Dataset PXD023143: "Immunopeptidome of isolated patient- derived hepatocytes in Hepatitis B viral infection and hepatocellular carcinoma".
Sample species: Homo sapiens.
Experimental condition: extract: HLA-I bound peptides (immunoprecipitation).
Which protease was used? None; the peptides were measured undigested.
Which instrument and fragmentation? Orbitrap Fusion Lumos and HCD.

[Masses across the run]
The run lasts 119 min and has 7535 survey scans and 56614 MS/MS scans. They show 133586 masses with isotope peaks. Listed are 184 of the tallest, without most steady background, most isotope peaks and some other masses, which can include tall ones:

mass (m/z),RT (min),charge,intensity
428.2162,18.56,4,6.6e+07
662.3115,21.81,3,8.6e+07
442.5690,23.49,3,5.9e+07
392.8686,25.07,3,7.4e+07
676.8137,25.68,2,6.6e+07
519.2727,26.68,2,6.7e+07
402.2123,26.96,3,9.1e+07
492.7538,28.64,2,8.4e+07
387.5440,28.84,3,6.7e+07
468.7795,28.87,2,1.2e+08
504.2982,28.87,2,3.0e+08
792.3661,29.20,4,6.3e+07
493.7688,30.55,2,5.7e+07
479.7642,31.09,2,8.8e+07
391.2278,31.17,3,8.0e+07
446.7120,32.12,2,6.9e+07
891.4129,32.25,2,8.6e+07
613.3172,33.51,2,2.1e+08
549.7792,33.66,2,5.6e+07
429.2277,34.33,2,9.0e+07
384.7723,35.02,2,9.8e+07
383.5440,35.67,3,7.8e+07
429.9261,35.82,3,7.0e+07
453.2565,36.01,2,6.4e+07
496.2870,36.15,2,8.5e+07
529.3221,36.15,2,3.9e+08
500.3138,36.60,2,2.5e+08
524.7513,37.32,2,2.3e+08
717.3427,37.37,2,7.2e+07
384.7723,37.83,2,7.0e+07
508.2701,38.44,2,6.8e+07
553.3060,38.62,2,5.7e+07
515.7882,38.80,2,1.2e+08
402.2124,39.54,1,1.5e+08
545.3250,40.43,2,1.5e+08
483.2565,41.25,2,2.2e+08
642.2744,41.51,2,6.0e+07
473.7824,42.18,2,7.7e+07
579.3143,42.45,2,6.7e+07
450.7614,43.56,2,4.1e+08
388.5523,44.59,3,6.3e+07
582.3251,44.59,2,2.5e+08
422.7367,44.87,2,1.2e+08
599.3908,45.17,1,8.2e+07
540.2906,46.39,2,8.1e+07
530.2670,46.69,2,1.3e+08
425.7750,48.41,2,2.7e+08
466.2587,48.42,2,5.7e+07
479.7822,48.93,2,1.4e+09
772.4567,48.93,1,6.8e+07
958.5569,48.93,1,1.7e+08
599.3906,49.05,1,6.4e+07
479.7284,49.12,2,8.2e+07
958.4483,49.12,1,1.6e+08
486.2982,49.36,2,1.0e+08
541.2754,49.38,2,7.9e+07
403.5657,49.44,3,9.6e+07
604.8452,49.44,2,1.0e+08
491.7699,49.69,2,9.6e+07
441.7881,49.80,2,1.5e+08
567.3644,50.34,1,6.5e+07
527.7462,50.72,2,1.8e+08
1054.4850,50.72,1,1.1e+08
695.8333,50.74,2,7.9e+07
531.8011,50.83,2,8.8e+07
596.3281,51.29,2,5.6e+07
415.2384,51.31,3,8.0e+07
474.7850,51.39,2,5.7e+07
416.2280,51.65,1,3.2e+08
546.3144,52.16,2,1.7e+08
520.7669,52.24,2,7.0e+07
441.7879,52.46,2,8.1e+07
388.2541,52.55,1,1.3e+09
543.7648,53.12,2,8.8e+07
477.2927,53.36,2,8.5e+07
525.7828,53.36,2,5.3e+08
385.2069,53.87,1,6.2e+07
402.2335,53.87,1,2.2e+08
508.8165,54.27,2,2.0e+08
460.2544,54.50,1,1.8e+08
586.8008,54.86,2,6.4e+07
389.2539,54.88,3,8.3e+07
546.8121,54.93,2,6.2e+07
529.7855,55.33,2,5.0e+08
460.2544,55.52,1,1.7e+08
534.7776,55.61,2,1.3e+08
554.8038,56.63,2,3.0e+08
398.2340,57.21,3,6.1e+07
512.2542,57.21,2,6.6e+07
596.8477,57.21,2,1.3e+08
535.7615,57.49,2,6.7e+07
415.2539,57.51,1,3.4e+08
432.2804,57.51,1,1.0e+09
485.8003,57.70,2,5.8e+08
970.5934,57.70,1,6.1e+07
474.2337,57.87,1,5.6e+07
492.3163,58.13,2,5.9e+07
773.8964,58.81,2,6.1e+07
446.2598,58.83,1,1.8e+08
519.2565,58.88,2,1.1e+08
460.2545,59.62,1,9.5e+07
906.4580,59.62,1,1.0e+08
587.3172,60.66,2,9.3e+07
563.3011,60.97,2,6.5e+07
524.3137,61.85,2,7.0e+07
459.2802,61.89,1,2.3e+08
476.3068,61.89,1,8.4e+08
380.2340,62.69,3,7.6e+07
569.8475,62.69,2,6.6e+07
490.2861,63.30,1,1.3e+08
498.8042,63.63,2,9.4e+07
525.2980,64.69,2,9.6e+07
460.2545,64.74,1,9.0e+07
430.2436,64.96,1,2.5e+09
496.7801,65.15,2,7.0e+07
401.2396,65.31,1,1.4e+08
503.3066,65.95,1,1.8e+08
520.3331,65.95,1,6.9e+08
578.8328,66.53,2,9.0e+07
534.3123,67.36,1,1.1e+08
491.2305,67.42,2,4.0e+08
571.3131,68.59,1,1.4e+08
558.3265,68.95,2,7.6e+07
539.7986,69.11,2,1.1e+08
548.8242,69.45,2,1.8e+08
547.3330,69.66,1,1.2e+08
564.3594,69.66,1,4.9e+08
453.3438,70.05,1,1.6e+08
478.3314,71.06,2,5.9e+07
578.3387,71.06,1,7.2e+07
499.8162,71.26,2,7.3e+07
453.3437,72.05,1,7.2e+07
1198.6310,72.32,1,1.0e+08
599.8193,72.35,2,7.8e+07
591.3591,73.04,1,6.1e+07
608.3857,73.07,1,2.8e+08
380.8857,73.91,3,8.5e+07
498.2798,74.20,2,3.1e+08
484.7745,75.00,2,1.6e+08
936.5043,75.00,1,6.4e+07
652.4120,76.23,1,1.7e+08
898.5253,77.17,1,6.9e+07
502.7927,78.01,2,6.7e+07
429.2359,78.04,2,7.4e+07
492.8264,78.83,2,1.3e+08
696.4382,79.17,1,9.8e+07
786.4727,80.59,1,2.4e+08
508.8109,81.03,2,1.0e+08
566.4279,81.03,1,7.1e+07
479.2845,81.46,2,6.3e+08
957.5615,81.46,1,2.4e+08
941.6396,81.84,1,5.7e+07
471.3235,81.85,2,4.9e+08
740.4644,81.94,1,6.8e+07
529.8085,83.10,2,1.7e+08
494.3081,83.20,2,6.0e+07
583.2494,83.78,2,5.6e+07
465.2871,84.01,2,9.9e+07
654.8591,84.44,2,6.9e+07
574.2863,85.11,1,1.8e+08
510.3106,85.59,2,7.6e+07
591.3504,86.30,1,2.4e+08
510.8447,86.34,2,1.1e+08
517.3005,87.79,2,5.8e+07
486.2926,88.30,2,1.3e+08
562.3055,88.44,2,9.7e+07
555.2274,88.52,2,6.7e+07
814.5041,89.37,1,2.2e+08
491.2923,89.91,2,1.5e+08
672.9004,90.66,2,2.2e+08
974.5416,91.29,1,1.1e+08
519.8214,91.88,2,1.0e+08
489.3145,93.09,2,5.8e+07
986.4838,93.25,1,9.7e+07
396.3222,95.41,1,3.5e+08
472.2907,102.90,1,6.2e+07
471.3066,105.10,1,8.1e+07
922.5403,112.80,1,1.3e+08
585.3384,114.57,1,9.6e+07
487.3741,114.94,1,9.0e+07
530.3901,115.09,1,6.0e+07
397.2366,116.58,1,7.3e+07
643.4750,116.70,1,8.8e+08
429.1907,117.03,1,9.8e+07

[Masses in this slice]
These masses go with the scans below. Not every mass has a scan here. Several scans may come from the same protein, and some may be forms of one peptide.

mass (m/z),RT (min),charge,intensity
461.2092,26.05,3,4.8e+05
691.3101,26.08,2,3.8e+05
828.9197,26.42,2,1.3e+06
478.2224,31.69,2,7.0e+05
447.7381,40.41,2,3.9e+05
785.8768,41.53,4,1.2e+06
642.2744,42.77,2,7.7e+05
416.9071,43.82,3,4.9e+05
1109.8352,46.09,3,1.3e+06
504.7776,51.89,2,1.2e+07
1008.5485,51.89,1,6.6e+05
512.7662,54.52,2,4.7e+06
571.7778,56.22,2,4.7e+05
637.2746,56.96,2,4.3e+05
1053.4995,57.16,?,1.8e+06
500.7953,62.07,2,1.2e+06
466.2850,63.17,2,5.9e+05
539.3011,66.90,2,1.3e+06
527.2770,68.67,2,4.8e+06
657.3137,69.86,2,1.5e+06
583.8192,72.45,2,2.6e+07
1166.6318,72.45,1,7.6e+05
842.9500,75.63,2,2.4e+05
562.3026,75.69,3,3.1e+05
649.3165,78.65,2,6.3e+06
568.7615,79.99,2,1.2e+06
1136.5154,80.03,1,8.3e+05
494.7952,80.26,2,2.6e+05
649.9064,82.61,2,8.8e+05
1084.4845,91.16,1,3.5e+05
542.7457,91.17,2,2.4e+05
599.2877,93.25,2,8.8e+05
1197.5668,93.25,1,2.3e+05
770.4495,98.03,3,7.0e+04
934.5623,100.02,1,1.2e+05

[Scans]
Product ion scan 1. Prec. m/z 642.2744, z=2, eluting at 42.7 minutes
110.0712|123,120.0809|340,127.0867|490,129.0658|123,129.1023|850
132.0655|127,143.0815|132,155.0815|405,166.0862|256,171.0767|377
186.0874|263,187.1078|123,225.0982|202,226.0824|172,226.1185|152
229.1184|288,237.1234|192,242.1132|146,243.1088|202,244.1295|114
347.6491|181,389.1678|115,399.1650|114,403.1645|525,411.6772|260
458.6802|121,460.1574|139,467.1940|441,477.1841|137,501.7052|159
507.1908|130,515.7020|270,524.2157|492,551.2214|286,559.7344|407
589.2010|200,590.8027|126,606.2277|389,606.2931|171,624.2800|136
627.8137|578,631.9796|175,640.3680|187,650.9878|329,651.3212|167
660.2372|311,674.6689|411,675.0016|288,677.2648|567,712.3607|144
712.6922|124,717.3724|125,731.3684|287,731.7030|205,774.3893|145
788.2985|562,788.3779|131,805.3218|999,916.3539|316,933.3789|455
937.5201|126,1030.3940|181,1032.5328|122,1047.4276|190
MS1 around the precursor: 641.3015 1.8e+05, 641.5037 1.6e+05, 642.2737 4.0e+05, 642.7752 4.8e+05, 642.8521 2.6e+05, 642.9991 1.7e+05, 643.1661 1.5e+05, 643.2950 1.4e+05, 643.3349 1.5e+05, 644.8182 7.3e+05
Candidate sequences: unknown

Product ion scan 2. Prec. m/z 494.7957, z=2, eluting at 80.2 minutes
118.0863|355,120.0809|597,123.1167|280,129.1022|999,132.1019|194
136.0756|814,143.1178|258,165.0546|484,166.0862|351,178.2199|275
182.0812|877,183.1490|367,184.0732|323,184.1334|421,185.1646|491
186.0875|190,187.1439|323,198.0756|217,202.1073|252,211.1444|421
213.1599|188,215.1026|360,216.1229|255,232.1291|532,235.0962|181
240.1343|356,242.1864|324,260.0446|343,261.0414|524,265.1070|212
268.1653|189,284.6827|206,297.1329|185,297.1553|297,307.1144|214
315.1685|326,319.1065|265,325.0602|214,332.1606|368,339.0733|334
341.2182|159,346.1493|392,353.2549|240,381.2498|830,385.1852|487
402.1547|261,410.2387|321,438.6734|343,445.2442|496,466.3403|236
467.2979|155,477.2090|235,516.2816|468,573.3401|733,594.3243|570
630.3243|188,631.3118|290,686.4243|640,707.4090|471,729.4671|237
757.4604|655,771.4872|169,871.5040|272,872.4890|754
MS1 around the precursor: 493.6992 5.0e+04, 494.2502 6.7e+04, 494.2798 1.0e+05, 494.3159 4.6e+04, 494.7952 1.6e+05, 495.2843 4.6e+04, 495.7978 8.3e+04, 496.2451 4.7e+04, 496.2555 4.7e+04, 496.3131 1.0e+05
Candidate sequences:
* KLPSFLANV (prob. 90%)
Interpreted peaks: y1 = 118.09, imm(F) = 120.08, y2-NH3 = 215.10, y2 = 232.13, b2 = 242.19, b5 = 573.34, b6 = 686.42, a7 = 729.47, b7 = 757.46, b8 = 871.50

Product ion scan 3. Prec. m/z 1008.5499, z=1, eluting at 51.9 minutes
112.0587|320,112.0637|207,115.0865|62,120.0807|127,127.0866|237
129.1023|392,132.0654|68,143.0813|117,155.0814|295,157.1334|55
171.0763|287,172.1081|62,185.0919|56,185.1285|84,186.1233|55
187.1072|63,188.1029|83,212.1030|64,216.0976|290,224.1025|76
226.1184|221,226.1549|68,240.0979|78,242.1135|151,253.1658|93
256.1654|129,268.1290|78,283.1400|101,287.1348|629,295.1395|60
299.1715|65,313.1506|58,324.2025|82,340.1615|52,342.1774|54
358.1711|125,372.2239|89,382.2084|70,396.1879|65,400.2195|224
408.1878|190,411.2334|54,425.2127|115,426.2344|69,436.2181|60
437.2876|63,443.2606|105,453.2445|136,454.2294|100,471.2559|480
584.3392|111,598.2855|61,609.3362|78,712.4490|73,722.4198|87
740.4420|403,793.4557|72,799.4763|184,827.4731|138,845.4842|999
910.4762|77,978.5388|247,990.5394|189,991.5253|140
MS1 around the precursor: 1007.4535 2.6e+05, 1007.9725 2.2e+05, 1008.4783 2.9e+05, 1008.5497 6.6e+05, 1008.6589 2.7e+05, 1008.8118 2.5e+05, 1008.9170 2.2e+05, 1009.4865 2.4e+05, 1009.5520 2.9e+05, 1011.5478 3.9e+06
Candidate sequences:
* SQALAIRSY (prob. 99%)
Interpreted peaks: a2 = 188.10, b2 = 216.10, ALA internal = 256.17, b3 = 287.13, a4 = 372.22, b4-H2O = 382.21, b4 = 400.22, y3 = 425.21, a5 = 443.26, b5-H2O = 453.24, b5-NH3 = 454.23, b5 = 471.26, b6 = 584.34, y5 = 609.34, a7 = 712.45, y6 = 722.42, b7 = 740.44, y7 = 793.46, a8 = 799.48, b8 = 827.47, p-H2O = 990.54, p-NH3 = 991.53

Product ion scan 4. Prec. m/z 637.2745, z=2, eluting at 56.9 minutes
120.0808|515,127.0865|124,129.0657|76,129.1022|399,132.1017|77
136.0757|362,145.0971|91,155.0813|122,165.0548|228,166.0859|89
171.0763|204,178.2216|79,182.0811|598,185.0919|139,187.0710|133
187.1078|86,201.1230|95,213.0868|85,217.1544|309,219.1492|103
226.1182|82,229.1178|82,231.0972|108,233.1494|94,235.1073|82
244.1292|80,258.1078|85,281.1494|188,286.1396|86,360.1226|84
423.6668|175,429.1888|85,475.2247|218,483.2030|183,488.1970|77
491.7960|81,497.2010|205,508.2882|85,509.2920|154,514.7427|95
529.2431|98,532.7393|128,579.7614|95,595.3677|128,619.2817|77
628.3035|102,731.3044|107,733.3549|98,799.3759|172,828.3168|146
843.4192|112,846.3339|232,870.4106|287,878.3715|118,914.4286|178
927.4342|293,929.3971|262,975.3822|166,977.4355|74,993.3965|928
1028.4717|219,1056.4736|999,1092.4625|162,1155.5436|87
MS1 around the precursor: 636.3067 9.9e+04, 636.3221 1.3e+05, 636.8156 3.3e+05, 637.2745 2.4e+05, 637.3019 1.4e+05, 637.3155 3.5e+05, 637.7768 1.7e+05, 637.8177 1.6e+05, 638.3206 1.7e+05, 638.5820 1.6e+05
Candidate sequences:
* DPM[+15.9949]GKEGDFVY (prob. 99%)
Interpreted peaks: imm(F) = 120.08, imm(Y) = 136.08, y1 = 182.08, a2 = 185.09, b2 = 213.09, y2 = 281.15, b3 = 360.12, b8++ = 423.67, b9-H2O++ = 488.20, b9++ = 497.20, y10++ = 579.76, b7 = 731.30, b8-H2O = 828.32, b8 = 846.33, y8 = 914.43, b9-CH4SO = 929.40, b9-H2O = 975.38, b9 = 993.40, b10-CH4SO = 1028.47, b10 = 1092.46
Likely interfering peptide: SFGHPSSVAGEVV, charge 2, m/z 636.81; its peaks: y2 = 217.15, b2 = 235.11, b4 = 429.19, b8 = 799.38, b9 = 870.41, b10 = 927.43, b11 = 1056.47, b12 = 1155.54

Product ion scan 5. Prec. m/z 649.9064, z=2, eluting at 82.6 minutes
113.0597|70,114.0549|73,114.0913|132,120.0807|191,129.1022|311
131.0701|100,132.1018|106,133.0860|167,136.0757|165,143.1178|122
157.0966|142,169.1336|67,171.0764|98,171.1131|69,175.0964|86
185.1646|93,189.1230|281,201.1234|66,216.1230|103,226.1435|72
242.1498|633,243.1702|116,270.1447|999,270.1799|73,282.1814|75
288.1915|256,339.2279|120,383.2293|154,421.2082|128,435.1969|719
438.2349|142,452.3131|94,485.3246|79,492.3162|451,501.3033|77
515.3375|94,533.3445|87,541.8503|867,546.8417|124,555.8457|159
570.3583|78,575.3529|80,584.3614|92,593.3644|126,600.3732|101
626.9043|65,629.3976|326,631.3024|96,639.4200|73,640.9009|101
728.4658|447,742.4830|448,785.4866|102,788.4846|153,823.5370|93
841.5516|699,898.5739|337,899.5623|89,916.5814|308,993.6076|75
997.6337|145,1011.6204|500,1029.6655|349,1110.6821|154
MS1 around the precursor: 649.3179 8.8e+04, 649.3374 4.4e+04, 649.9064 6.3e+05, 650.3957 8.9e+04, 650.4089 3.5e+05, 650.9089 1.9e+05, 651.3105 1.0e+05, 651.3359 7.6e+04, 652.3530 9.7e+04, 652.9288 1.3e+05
Candidate sequences:
* [+42.0106]-AGVLKKTTGLVGL (prob. 99%)
Interpreted peaks: b1 = 114.05, y1-H2O = 114.09, GV-CO internal = 129.10, y1 = 132.10, GV internal = 157.10, b2 = 171.08, y2-H2O = 171.11, y2 = 189.12, a3 = 242.15, b3 = 270.14, y3-H2O = 270.18, y3 = 288.19, b4 = 383.23, y10++ = 515.34, b11-H2O++ = 546.84, b11++ = 555.85, b12-H2O++ = 575.35, b12++ = 584.36, b6 = 639.42, p-H2O++ = 640.90, y8 = 788.48, y9-H2O = 898.57, y9-NH3 = 899.56, y9 = 916.58, b10-H2O = 993.61, b10 = 1011.62, y10 = 1029.67, b11 = 1110.68

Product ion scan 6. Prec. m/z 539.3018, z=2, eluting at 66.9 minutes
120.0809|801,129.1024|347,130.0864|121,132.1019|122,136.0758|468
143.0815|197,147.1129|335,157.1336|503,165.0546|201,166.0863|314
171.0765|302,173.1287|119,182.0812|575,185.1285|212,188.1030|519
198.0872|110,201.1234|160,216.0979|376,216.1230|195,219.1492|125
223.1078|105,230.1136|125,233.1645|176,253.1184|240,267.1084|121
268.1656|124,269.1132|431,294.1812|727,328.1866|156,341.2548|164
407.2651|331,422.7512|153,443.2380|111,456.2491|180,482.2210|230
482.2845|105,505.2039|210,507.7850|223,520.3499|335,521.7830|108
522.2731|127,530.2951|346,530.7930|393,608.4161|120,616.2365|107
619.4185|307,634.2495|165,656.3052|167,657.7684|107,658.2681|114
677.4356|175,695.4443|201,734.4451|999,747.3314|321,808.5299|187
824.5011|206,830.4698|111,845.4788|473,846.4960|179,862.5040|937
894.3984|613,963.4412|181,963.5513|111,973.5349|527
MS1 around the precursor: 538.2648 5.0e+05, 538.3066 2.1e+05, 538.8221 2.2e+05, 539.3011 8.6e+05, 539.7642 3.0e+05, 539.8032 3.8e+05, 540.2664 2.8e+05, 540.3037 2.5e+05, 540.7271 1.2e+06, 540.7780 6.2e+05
Candidate sequences:
* NTQDVLIFK (prob. 99%)
Interpreted peaks: imm(F) = 120.08, y1-H2O = 129.10, y1-NH3 = 130.09, y1 = 147.11, a2 = 188.10, b2-H2O = 198.09, b2 = 216.10, TQ internal = 230.11, y2 = 294.18, DVL internal = 328.19, y3 = 407.27, y7-H2O++ = 422.75, QDVL internal = 456.25, y8++ = 482.28, y4 = 520.35, p-H2O++ = 530.30, p-NH3++ = 530.79, y5 = 619.42, y6 = 734.45, y7-NH3 = 845.48, y7 = 862.50, y8 = 963.55
Likely interfering peptide: ALFLEHEGY, charge 2, m/z 539.76; its peaks: y1 = 182.08, b2 = 185.13, y4 = 505.20, y5 = 634.25, y6 = 747.33, y7 = 894.40

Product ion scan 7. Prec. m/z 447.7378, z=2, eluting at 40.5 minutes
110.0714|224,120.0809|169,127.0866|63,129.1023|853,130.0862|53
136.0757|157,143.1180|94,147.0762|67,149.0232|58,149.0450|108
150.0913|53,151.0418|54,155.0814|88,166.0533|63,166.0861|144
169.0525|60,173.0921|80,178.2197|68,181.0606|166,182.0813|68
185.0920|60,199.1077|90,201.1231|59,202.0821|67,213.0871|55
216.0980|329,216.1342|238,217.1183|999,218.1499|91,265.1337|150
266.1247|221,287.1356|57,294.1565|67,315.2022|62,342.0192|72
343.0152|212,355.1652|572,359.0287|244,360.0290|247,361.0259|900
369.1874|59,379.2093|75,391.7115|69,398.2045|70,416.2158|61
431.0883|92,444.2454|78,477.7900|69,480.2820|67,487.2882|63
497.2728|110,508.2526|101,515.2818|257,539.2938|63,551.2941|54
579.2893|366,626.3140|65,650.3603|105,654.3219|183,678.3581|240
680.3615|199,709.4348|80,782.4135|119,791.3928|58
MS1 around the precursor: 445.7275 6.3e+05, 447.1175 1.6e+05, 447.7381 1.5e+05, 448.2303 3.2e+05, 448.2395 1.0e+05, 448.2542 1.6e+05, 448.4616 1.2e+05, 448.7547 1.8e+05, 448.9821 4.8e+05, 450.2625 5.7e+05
Candidate sequences: unknown

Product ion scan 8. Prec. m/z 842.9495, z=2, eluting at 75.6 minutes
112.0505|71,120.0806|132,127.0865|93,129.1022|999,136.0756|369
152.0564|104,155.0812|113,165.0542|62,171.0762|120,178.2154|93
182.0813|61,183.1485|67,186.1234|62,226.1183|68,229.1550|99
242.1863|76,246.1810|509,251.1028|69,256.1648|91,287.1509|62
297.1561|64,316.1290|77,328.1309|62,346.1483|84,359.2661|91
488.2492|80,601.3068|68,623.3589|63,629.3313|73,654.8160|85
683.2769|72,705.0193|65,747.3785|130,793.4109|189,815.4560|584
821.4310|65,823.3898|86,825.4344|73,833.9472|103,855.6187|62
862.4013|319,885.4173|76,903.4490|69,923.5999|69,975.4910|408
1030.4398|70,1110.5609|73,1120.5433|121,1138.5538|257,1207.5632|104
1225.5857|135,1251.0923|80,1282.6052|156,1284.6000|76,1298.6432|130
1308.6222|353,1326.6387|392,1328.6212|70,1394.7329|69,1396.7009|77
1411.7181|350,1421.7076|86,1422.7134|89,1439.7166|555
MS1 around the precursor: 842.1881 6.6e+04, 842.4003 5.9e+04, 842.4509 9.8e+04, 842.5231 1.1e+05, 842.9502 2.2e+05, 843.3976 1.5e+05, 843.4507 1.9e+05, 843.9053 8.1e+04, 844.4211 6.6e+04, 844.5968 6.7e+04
Candidate sequences:
* FRSQIDDLYSTIKV (prob. 99%)
Interpreted peaks: imm(F) = 120.08, imm(Y) = 136.08, y2-NH3 = 229.16, IK internal = 242.19, y2 = 246.18, YS internal = 251.10, b2-NH3 = 287.15, y3 = 359.27, b8++ = 488.25, b11-H2O++ = 654.82, b6 = 747.38, p-H2O++ = 833.95, b7 = 862.40, b8 = 975.49, a9 = 1110.56, b9-H2O = 1120.54, b9 = 1138.55, b10 = 1225.59, a11 = 1298.64, b11-H2O = 1308.62, b11 = 1326.64, a12 = 1411.72, b12-H2O = 1421.71, b12-H2O 13C = 1422.71, b12 = 1439.72

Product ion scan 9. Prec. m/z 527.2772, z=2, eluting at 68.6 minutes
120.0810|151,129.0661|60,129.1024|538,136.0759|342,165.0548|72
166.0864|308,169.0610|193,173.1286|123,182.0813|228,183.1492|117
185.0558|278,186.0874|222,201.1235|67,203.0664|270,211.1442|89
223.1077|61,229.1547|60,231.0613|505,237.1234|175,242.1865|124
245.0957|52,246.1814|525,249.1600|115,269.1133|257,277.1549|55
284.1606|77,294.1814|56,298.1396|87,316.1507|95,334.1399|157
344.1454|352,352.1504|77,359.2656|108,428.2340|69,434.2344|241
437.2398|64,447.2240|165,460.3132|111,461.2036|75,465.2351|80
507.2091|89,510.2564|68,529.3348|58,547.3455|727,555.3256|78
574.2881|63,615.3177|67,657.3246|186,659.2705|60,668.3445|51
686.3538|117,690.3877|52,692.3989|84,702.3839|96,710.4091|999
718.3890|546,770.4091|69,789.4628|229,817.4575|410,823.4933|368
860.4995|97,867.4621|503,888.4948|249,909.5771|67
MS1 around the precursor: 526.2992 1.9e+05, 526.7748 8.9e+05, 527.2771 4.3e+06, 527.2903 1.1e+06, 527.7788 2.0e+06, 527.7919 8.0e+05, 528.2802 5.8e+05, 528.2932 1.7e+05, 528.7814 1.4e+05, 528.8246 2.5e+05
Compared with scan 8, the neutral mass is about 631.34 Da lighter. Shared peaks include scan 8's y2 and y3. Shifted by that mass: that scan's b7 to 231.06 (b2 here), b8 to 344.15 (b3 here), b9 to 507.21 (b4 here).
Candidate sequences:
* DDLYSTIKV (prob. 99%)
Interpreted peaks: imm(Y) = 136.08, a2 = 203.07, y2-NH3 = 229.15, b2 = 231.06, y2 = 246.18, a3 = 316.15, YST-H2O internal = 334.14, b3 = 344.15, YST internal = 352.15, y3 = 359.27, y4 = 460.31, LYST internal = 465.24, b4 = 507.21, y5-H2O = 529.33, y5 = 547.35, y6-H2O = 692.40, y6 = 710.41, y7 = 823.49

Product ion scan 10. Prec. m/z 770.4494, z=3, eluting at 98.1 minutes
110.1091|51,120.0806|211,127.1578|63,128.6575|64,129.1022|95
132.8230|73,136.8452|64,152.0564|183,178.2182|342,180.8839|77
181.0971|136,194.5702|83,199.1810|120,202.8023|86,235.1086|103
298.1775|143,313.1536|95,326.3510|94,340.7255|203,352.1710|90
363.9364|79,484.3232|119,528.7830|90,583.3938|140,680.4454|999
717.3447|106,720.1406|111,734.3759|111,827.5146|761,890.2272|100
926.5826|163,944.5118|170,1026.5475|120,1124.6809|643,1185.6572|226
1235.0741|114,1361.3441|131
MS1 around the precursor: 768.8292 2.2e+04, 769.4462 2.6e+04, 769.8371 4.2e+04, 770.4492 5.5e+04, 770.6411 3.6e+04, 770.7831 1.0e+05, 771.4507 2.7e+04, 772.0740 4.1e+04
Candidate sequences:
* LLM[+15.9949]DDLKVLQPTVFPVVPRL (prob. 90%)
Interpreted peaks: imm(F) = 120.08, a2 = 199.18, PTV internal = 298.18, y6++ = 340.73, y4 = 484.32, y5 = 583.39, y6 = 680.45, b6 = 717.34, y7 = 827.51, y8 = 926.58, b8 = 944.51, y10 = 1124.68, b10 = 1185.66

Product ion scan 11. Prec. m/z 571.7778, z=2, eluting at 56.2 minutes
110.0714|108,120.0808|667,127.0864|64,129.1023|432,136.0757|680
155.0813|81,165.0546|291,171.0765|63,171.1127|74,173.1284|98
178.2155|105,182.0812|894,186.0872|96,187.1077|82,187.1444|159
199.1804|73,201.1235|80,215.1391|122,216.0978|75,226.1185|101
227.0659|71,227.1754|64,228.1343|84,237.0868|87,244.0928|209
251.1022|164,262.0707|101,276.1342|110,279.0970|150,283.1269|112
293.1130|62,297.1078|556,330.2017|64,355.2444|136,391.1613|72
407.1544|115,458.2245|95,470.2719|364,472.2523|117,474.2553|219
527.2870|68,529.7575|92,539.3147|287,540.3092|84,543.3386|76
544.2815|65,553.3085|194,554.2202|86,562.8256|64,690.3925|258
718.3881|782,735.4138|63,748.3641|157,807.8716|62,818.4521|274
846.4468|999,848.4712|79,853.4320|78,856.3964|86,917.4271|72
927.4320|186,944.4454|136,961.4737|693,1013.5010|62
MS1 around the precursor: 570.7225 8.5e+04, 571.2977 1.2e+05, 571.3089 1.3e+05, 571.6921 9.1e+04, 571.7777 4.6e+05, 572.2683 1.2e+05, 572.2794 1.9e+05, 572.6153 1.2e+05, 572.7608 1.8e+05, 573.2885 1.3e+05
Candidate sequences:
* RVVDTFQDY (prob. 99%)
Interpreted peaks: imm(F) = 120.08, imm(Y) = 136.08, y1 = 182.08, QD-CO internal = 216.10, QD internal = 244.09, FQ internal = 276.13, y2-H2O = 279.10, y2 = 297.11, b3 = 355.24, FQD internal = 391.16, y3-H2O = 407.15, b4 = 470.27, b5-H2O = 553.31, y4-H2O = 554.22, a6 = 690.39, b6 = 718.39, a7 = 818.45, b7 = 846.45, b8-NH3 = 944.45, b8 = 961.47

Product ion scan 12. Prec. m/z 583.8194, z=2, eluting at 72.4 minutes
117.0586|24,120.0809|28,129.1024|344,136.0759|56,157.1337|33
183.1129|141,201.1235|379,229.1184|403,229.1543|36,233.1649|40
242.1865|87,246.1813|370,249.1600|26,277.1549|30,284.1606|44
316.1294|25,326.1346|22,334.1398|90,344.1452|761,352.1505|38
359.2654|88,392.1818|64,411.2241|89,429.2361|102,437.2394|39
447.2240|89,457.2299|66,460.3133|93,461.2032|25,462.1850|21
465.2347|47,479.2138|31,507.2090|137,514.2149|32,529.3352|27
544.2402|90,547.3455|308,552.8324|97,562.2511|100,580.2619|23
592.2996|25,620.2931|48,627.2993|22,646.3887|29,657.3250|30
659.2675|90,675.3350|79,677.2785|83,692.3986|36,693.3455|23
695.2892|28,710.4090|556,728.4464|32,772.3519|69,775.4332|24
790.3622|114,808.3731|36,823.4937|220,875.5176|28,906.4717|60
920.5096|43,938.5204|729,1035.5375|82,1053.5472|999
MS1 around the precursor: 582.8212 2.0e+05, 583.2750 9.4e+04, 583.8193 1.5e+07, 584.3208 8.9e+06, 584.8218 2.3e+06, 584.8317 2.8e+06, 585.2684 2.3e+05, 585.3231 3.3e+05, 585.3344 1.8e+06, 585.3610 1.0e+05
Against scan 9, this peptide measures about 113.08 Da heavier. The peaks in common include scan 9's y2, y3, y4, y5, y6 and y7. Shifted by that mass: that scan's b2 to 344.15 (b3 here), b3 to 457.23 (b4 here), b4 to 620.29 (b5 here).
Candidate sequences:
* IDDLYSTIKV (prob. 99%)
Interpreted peaks: imm(Y) = 136.08, a2 = 201.12, b2 = 229.12, y2-NH3 = 229.15, IK internal = 242.19, y2 = 246.18, LY-CO internal = 249.16, LY internal = 277.15, b3-H2O = 326.13, YST-H2O internal = 334.14, b3 = 344.15, YST internal = 352.15, y3 = 359.27, DLY internal = 392.18, a4 = 429.24, b4 = 457.23, y4 = 460.31, LYST internal = 465.23, DLYS internal = 479.21, DDLY internal = 507.21, y5-H2O = 529.34, y5 = 547.35, a5 = 592.30, b5 = 620.29, y6-H2O = 692.40, y6 = 710.41, b7-H2O = 790.36, b7 = 808.37, y7 = 823.49, y8-H2O = 920.51, y8 = 938.52, y9-H2O = 1035.54, y9 = 1053.55

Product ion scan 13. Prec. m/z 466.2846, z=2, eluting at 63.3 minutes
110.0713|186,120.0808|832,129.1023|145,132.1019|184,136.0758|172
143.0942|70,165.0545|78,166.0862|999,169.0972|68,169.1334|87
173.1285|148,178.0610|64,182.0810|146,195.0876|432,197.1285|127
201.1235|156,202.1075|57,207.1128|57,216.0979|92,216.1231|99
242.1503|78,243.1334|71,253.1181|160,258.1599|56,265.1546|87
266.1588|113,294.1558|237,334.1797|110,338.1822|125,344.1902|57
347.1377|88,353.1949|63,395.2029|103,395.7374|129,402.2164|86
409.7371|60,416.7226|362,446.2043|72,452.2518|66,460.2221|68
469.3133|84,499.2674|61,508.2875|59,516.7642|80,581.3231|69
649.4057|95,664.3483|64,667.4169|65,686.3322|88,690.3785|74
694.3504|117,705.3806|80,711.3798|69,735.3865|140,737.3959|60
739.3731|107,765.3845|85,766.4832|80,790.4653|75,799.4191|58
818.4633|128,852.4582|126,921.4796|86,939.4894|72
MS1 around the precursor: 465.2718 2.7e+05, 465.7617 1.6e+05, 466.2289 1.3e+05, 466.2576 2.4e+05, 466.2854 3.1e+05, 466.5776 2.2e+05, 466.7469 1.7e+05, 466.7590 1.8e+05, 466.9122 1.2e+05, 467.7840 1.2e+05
Candidate sequences:
* KVLQPTVF (prob. 30%)
Interpreted peaks: imm(F) = 120.08, y1 = 166.09, y2 = 265.15, b4 = 469.31, b6-H2O = 649.41, b6 = 667.42, b7 = 766.48

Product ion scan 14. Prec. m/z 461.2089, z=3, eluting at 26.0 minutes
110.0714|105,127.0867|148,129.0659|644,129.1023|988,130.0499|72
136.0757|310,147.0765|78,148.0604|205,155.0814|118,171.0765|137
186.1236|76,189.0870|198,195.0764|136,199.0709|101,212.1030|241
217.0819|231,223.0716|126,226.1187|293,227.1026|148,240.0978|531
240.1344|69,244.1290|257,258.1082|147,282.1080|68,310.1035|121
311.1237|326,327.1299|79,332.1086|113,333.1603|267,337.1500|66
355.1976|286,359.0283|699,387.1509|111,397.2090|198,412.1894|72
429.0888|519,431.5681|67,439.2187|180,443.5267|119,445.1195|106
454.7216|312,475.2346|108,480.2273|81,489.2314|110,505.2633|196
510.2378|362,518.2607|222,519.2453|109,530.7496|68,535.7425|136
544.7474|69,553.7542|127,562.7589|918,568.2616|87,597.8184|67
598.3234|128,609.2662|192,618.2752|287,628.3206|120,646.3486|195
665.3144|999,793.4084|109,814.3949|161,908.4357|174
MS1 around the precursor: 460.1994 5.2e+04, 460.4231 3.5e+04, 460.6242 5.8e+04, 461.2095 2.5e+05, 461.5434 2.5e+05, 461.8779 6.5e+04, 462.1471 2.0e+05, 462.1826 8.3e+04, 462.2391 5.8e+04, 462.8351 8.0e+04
Candidate sequences:
* EQSEDKPEKYE (prob. 99%)
Interpreted peaks: y1-H2O = 130.05, imm(Y) = 136.08, y1 = 148.06, SE-CO internal = 189.09, SE-H2O internal = 199.07, SE internal = 217.08, PE internal = 227.10, b2-H2O = 240.10, DK internal = 244.13, b2 = 258.11, y2 = 311.12, b3-H2O = 327.13, SED internal = 332.11, y5++ = 333.16, KPE internal = 355.20, y6++ = 397.21, y3 = 439.22, y7++ = 454.72, y8-H2O++ = 510.24, PEKY internal = 518.26, y8++ = 519.25, y9-H2O++ = 553.75, y9++ = 562.76, y4 = 568.26, b10-NH3++ = 609.27, y10-NH3++ = 618.28, y5 = 665.31, y6 = 793.41, y7 = 908.44

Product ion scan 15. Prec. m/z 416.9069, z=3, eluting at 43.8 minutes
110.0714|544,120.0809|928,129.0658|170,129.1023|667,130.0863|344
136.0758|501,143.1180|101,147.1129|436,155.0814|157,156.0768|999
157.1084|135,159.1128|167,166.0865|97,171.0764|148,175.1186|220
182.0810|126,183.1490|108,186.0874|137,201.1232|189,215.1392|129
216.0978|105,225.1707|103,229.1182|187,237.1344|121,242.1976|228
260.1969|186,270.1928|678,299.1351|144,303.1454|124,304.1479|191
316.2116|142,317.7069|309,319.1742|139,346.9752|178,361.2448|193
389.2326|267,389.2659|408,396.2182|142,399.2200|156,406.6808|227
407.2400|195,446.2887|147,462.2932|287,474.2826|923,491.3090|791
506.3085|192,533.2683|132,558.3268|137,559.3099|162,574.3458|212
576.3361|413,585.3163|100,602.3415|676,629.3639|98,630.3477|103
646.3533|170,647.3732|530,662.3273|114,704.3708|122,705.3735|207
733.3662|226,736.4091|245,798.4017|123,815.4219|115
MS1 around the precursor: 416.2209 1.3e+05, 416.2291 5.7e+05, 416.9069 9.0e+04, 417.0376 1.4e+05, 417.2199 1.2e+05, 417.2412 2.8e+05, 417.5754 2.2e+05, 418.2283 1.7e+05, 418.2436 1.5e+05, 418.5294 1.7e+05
Candidate sequences:
* RIFGQANTTLK (prob. 99%)
Interpreted peaks: imm(F) = 120.08, y1-H2O = 129.10, y1-NH3 = 130.09, y1 = 147.11, GQ internal = 186.09, TL internal = 215.14, NT internal = 216.10, a2 = 242.20, y2 = 260.20, b2 = 270.19, y3 = 361.24, a3 = 389.27, a4 = 446.29, y4 = 462.29, b4 = 474.28, y5-H2O = 558.33, y5-NH3 = 559.31, a5 = 574.35, y5 = 576.34, b5-NH3 = 585.32, b5 = 602.34, y6-H2O = 629.36, y6-NH3 = 630.35, y6 = 647.37, y8-NH3 = 815.42

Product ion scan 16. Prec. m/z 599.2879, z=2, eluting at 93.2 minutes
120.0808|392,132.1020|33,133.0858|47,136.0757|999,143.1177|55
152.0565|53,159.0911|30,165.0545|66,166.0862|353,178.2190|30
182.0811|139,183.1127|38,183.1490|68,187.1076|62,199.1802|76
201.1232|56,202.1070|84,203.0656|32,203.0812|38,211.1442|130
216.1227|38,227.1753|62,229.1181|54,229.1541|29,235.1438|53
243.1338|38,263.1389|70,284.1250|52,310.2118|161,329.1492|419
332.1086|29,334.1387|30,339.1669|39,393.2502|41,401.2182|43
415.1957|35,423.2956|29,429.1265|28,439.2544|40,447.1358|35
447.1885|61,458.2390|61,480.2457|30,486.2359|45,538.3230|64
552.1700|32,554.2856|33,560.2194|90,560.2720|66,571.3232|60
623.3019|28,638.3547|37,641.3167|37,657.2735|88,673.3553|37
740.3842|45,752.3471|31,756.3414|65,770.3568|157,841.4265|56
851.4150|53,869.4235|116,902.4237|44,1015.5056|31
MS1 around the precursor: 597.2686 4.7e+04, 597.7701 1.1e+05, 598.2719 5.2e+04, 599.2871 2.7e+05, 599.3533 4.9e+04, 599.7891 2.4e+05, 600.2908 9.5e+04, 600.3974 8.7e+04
Candidate sequences:
* LDSDEPLVYF (prob. 99%)
Interpreted peaks: imm(F) = 120.08, imm(Y) = 136.08, y1 = 166.09, PL-CO internal = 183.15, a2 = 201.12, DS internal = 203.07, PL internal = 211.14, b2 = 229.12, VY-CO internal = 235.14, VY internal = 263.14, PLV internal = 310.21, y2 = 329.15, SDE internal = 332.11, EPLV internal = 439.25, DSDE internal = 447.14, b5 = 560.22, y5 = 638.35, b6 = 657.27, b7-H2O = 752.35, b7 = 770.36, a8 = 841.43, b8-H2O = 851.42, b8 = 869.42

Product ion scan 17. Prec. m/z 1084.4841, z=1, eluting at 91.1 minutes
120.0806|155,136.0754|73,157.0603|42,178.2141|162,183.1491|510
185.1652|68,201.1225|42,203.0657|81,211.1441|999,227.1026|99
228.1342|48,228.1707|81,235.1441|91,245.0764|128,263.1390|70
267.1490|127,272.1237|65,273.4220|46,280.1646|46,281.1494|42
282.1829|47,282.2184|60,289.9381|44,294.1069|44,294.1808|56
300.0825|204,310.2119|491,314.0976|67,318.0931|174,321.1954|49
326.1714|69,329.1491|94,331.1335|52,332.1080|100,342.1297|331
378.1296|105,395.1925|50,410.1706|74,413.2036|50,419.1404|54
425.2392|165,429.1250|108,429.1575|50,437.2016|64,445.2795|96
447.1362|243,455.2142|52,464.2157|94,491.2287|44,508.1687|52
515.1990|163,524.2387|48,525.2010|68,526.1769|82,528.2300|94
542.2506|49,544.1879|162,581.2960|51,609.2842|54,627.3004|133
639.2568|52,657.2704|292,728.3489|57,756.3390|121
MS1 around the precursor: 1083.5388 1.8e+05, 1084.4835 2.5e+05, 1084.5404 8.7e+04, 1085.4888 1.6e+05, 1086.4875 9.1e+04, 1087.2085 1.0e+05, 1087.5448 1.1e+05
Relative to scan 16, the neutral mass is about 113.08 Da lighter. Recurring here: that scan's y2. Moved by the same mass: scan 16's b5 to 447.14 (b4 here), b6 to 544.19 (b5 here), b7 to 657.27 (b6 here), b8 to 756.34 (b7 here).
Candidate sequences:
* DSDEPLVYF (prob. 99%)
Interpreted peaks: imm(F) = 120.08, imm(Y) = 136.08, b2 = 203.07, PLV internal = 310.21, SDE-H2O internal = 314.10, b3 = 318.09, y2 = 329.15, SDE internal = 332.11, DEP internal = 342.13, a4 = 419.14, b4-H2O = 429.13, SDEP internal = 429.16, b4 = 447.14, DEPL internal = 455.21, b5-H2O = 526.18, b5 = 544.19, b6-H2O = 639.26, b6 = 657.27, a7 = 728.35, b7 = 756.34

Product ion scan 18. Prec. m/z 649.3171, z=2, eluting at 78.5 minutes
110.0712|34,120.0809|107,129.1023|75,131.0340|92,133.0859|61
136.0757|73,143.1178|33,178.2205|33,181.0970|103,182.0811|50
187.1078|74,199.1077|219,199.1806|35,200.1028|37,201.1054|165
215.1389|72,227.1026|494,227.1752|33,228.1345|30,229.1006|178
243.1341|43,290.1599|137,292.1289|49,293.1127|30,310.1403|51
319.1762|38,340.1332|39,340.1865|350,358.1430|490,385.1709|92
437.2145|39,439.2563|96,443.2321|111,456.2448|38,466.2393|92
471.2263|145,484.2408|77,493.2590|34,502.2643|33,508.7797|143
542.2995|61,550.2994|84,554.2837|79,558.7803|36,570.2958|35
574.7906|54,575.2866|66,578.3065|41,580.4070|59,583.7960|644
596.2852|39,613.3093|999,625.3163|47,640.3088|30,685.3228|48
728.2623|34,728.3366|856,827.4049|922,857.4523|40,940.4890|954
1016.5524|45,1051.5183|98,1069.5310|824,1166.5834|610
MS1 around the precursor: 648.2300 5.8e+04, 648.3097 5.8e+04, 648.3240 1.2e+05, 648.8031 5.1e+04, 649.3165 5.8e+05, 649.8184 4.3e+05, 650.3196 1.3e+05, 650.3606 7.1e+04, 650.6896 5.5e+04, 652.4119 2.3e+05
Candidate sequences:
* MPELVDFRQY (prob. 99%)
Interpreted peaks: imm(F) = 120.08, imm(Y) = 136.08, y1 = 182.08, PE-CO internal = 199.11, a2 = 201.11, EL-CO internal = 215.14, PE internal = 227.10, b2 = 229.10, EL internal = 243.13, y2-H2O = 292.13, y2-NH3 = 293.11, y2 = 310.14, b3-H2O = 340.13, PEL internal = 340.19, b3 = 358.14, PELV internal = 439.26, a4 = 443.23, y3 = 466.24, b4 = 471.23, a5 = 542.30, PELVD internal = 554.28, b9++ = 558.78, b5 = 570.30, y9-H2O++ = 574.79, y9-NH3++ = 575.29, y9++ = 583.80, y4-NH3 = 596.29, y4 = 613.31, p-H2O++ = 640.31, b6 = 685.32, y5 = 728.34, y6 = 827.40, y7 = 940.49, y8-H2O = 1051.52, y8 = 1069.53, y9 = 1166.58

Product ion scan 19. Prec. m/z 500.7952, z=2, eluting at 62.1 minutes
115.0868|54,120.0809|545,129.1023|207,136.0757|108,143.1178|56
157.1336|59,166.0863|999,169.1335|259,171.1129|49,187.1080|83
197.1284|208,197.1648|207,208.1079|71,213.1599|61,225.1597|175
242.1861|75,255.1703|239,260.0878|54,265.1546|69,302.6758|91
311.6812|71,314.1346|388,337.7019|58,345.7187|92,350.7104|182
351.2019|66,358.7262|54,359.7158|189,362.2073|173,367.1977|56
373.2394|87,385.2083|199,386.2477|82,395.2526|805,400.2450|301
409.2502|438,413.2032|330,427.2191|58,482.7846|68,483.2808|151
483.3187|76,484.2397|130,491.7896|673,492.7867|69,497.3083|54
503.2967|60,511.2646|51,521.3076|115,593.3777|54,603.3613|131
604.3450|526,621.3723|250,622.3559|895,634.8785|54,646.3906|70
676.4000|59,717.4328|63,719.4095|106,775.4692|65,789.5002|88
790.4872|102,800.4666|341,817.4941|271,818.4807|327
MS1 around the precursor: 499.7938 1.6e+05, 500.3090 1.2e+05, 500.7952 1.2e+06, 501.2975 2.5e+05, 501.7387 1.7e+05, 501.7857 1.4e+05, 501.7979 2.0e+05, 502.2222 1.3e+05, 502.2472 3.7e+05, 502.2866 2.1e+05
Candidate sequences:
* QPLKATPVF (prob. 99%)
Interpreted peaks: imm(F) = 120.08, y1 = 166.09, PV-CO internal = 169.13, PV internal = 197.13, b2-H2O = 208.11, LK internal = 242.19, y2 = 265.15, b6-NH3++ = 311.68, b7-H2O++ = 359.72, y3 = 362.21, b8-H2O++ = 409.25, p-H2O++ = 491.79, b5-NH3 = 521.31, b6-H2O = 621.37, b6-NH3 = 622.36, b7-NH3 = 719.41, y7 = 775.47, b8-H2O = 817.49, b8-NH3 = 818.48

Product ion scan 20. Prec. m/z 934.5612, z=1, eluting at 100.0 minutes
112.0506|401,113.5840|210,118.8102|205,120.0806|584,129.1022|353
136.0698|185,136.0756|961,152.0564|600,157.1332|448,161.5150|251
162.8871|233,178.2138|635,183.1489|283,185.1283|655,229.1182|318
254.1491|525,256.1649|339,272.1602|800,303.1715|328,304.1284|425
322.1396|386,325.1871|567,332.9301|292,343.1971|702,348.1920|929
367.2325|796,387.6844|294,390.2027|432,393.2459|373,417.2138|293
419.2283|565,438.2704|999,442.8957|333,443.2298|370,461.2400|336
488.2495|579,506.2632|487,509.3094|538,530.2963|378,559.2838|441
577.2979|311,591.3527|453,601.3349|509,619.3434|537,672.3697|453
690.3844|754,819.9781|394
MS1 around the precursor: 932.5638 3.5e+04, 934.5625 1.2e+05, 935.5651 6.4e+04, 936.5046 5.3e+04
Candidate sequences:
* ALYASLALL (prob. 90%)
Interpreted peaks: imm(Y) = 136.08, a2 = 157.13, b2 = 185.13, ASL-H2O internal = 254.15, ASL internal = 272.16, YAS-H2O internal = 304.13, YAS internal = 322.14, ASLA internal = 343.20, b3 = 348.19, b4 = 419.23, b5-H2O = 488.25, b5 = 506.26, a6 = 591.35, b6-H2O = 601.33, b6 = 619.34, b7-H2O = 672.37, b7 = 690.38

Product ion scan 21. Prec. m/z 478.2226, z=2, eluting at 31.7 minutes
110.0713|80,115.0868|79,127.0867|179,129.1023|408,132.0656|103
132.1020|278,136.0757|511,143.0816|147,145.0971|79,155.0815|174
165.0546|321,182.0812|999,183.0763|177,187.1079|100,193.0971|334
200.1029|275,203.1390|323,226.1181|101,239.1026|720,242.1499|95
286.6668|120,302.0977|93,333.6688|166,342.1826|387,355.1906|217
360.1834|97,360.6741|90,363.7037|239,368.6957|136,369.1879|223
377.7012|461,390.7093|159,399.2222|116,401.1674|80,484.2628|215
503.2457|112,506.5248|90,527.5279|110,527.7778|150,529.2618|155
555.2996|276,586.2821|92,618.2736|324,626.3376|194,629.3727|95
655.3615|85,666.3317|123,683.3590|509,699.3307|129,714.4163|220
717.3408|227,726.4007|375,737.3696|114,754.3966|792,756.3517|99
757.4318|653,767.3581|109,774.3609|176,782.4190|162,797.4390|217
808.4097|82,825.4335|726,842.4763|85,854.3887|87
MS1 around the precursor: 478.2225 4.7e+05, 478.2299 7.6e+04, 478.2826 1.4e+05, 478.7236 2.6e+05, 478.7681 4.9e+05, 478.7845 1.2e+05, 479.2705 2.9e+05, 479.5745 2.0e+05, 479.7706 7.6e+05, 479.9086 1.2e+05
Candidate sequences:
* TSKGEDVGY (prob. 99%)
Interpreted peaks: imm(Y) = 136.08, y1 = 182.08, y2 = 239.10, GED internal = 302.10, GEDV internal = 401.17, b5 = 503.25, b6 = 618.27, b7-H2O = 699.33, b7 = 717.34, b8-H2O = 756.35, y7 = 767.36, b8 = 774.36, y8 = 854.39
Likely interfering peptide: AQQRAQAAL, charge 2, m/z 478.77; its peaks: y1 = 132.10, b2 = 200.10, y2 = 203.14, b4 = 484.26, b5 = 555.30, y6 = 629.37, b6 = 683.36, b7 = 754.40, y7 = 757.43, b8 = 825.43

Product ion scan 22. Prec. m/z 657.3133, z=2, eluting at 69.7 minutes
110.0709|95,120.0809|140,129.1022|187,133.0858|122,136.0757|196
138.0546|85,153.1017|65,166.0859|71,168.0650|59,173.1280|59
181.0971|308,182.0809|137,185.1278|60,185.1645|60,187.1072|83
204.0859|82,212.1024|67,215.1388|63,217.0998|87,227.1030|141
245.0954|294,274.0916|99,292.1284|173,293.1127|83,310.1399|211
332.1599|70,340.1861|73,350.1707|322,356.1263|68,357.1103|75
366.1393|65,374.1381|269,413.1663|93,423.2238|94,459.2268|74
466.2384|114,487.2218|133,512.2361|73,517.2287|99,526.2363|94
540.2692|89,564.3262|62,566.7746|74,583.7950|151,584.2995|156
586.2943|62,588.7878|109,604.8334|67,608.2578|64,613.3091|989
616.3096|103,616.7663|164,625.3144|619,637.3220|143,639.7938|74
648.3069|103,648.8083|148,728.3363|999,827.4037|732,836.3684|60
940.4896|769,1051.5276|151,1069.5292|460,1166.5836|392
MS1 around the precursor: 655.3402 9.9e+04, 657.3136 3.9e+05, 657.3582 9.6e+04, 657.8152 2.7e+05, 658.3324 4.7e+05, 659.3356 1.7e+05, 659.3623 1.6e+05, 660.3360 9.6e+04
Against scan 18, this peptide measures about 15.99 Da heavier. The peaks in common include scan 18's y3, y4, y5, y6, y7, y8, y9 and y9++. Shifted by that mass, divided by the ion's charge: scan 18's b2 to 245.10, b3 to 374.14, b4 to 487.22, b5 to 586.29, b9++ to 566.77.
Candidate sequences:
* M[+15.9949]PELVDFRQY (prob. 99%)
Interpreted peaks: imm(F) = 120.08, imm(Y) = 136.08, b2-CH4SO = 181.10, y1 = 182.08, a2 = 217.10, PE internal = 227.10, b2 = 245.10, y2-H2O = 292.13, y2-NH3 = 293.11, y2 = 310.14, PEL internal = 340.19, b3-H2O = 356.13, b3 = 374.14, b4-CH4SO = 423.22, a4 = 459.23, y3 = 466.24, b4 = 487.22, b9++ = 566.77, y9++ = 583.80, y9++ 13C = 584.30, b5 = 586.29, y4 = 613.31, p-CH4SO++ = 625.31, b6-CH4SO = 637.32, p-H2O++ = 648.31, p-H2O++ 13C = 648.81, y5 = 728.34, y6 = 827.40, y7 = 940.49, y8-H2O = 1051.53, y8 = 1069.53, y9 = 1166.58

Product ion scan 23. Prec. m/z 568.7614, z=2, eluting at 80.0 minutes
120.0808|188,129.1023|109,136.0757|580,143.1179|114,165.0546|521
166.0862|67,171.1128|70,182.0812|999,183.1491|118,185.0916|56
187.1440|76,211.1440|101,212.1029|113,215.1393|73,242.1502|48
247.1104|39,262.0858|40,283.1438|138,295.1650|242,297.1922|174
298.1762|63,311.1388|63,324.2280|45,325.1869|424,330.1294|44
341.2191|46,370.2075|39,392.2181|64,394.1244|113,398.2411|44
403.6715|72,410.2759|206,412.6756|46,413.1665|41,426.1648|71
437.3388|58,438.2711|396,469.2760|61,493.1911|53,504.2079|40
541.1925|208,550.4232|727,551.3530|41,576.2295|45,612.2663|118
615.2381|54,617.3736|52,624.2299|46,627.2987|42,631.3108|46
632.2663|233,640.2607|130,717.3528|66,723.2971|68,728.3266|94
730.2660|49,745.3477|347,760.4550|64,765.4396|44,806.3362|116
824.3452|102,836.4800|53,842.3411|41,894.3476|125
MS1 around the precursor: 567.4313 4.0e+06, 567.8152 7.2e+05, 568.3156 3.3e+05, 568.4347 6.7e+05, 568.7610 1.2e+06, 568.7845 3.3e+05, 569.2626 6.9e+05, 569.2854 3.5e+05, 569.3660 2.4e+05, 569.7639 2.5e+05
Candidate sequences:
* FYDDVTTLY (prob. 99%)
Interpreted peaks: imm(F) = 120.08, imm(Y) = 136.08, y1 = 182.08, a2 = 283.14, y2 = 295.17, b2 = 311.14, DDV internal = 330.13, YDD internal = 394.12, b3 = 426.16, YDDV internal = 493.19, b4 = 541.19, a5 = 612.27, b5 = 640.26, b6-H2O = 723.30, b7-H2O = 824.35

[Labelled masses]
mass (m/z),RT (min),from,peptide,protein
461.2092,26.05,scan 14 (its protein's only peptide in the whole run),EQSEDKPEKYE,AQP9 (rests on one peptide)
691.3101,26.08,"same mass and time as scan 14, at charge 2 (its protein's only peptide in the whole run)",EQSEDKPEKYE,AQP9 (rests on one peptide)
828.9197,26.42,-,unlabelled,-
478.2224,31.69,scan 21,TSKGEDVGY,SASH1
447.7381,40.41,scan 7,unlabelled,-
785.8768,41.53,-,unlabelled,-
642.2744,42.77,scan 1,unlabelled,-
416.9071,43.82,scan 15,RIFGQANTTLK,ACSL1
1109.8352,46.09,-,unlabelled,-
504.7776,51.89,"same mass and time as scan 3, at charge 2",SQALAIRSY,MTCH1
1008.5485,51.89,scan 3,SQALAIRSY,MTCH1
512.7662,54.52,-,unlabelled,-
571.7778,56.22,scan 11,RVVDTFQDY,AP3M2
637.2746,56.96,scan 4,DPM[+15.9949]GKEGDFVY,SASH1
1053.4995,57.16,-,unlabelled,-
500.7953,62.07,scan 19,QPLKATPVF,PLXND1
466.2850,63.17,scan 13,KVLQPTVF (only a guess),"ACSL1, if the peptide is right"
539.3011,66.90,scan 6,NTQDVLIFK,GALK2
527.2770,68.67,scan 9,DDLYSTIKV,ACSL1
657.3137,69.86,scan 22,M[+15.9949]PELVDFRQY,ACSL1
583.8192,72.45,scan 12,IDDLYSTIKV,ACSL1
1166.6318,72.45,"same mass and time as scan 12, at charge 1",IDDLYSTIKV,ACSL1
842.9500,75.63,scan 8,FRSQIDDLYSTIKV,ACSL1
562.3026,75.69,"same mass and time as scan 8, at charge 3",FRSQIDDLYSTIKV,ACSL1
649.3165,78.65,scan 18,MPELVDFRQY,ACSL1
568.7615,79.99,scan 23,FYDDVTTLY,ACSL1
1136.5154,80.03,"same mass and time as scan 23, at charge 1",FYDDVTTLY,ACSL1
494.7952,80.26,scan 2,KLPSFLANV,GALK2
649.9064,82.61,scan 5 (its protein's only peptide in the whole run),[+42.0106]-AGVLKKTTGLVGL,NDUFA5 (rests on one peptide)
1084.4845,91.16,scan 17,DSDEPLVYF,ACSL1
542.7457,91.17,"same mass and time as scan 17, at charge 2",DSDEPLVYF,ACSL1
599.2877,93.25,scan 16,LDSDEPLVYF,ACSL1
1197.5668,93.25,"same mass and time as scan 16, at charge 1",LDSDEPLVYF,ACSL1
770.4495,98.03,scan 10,LLM[+15.9949]DDLKVLQPTVFPVVPRL,ACSL1
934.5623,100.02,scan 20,ALYASLALL,GSDMD

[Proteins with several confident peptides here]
- Scans 2 and 6: 2 peptides of N-acetylgalactosamine kinase (GALK2, Q01415). These scans cover residues 319-327 and 416-424 of its 458 residues.
- Scans 4 and 21: 2 peptides of SAM and SH3 domain-containing protein 1 (SASH1, O94885). These scans cover residues 169-177 and 426-436 of its 1247 residues.
- Scans 8, 9, 10, 12, 15, 16, 17, 18, 22 and 23: 9 peptides of Long-chain-fatty-acid--CoA ligase 1 (ACSL1, P33121). These scans cover residues 12-21, 76-93, 350-369, 376-386 and 685-698 of its 698 residues. Scan 13 may belong here too.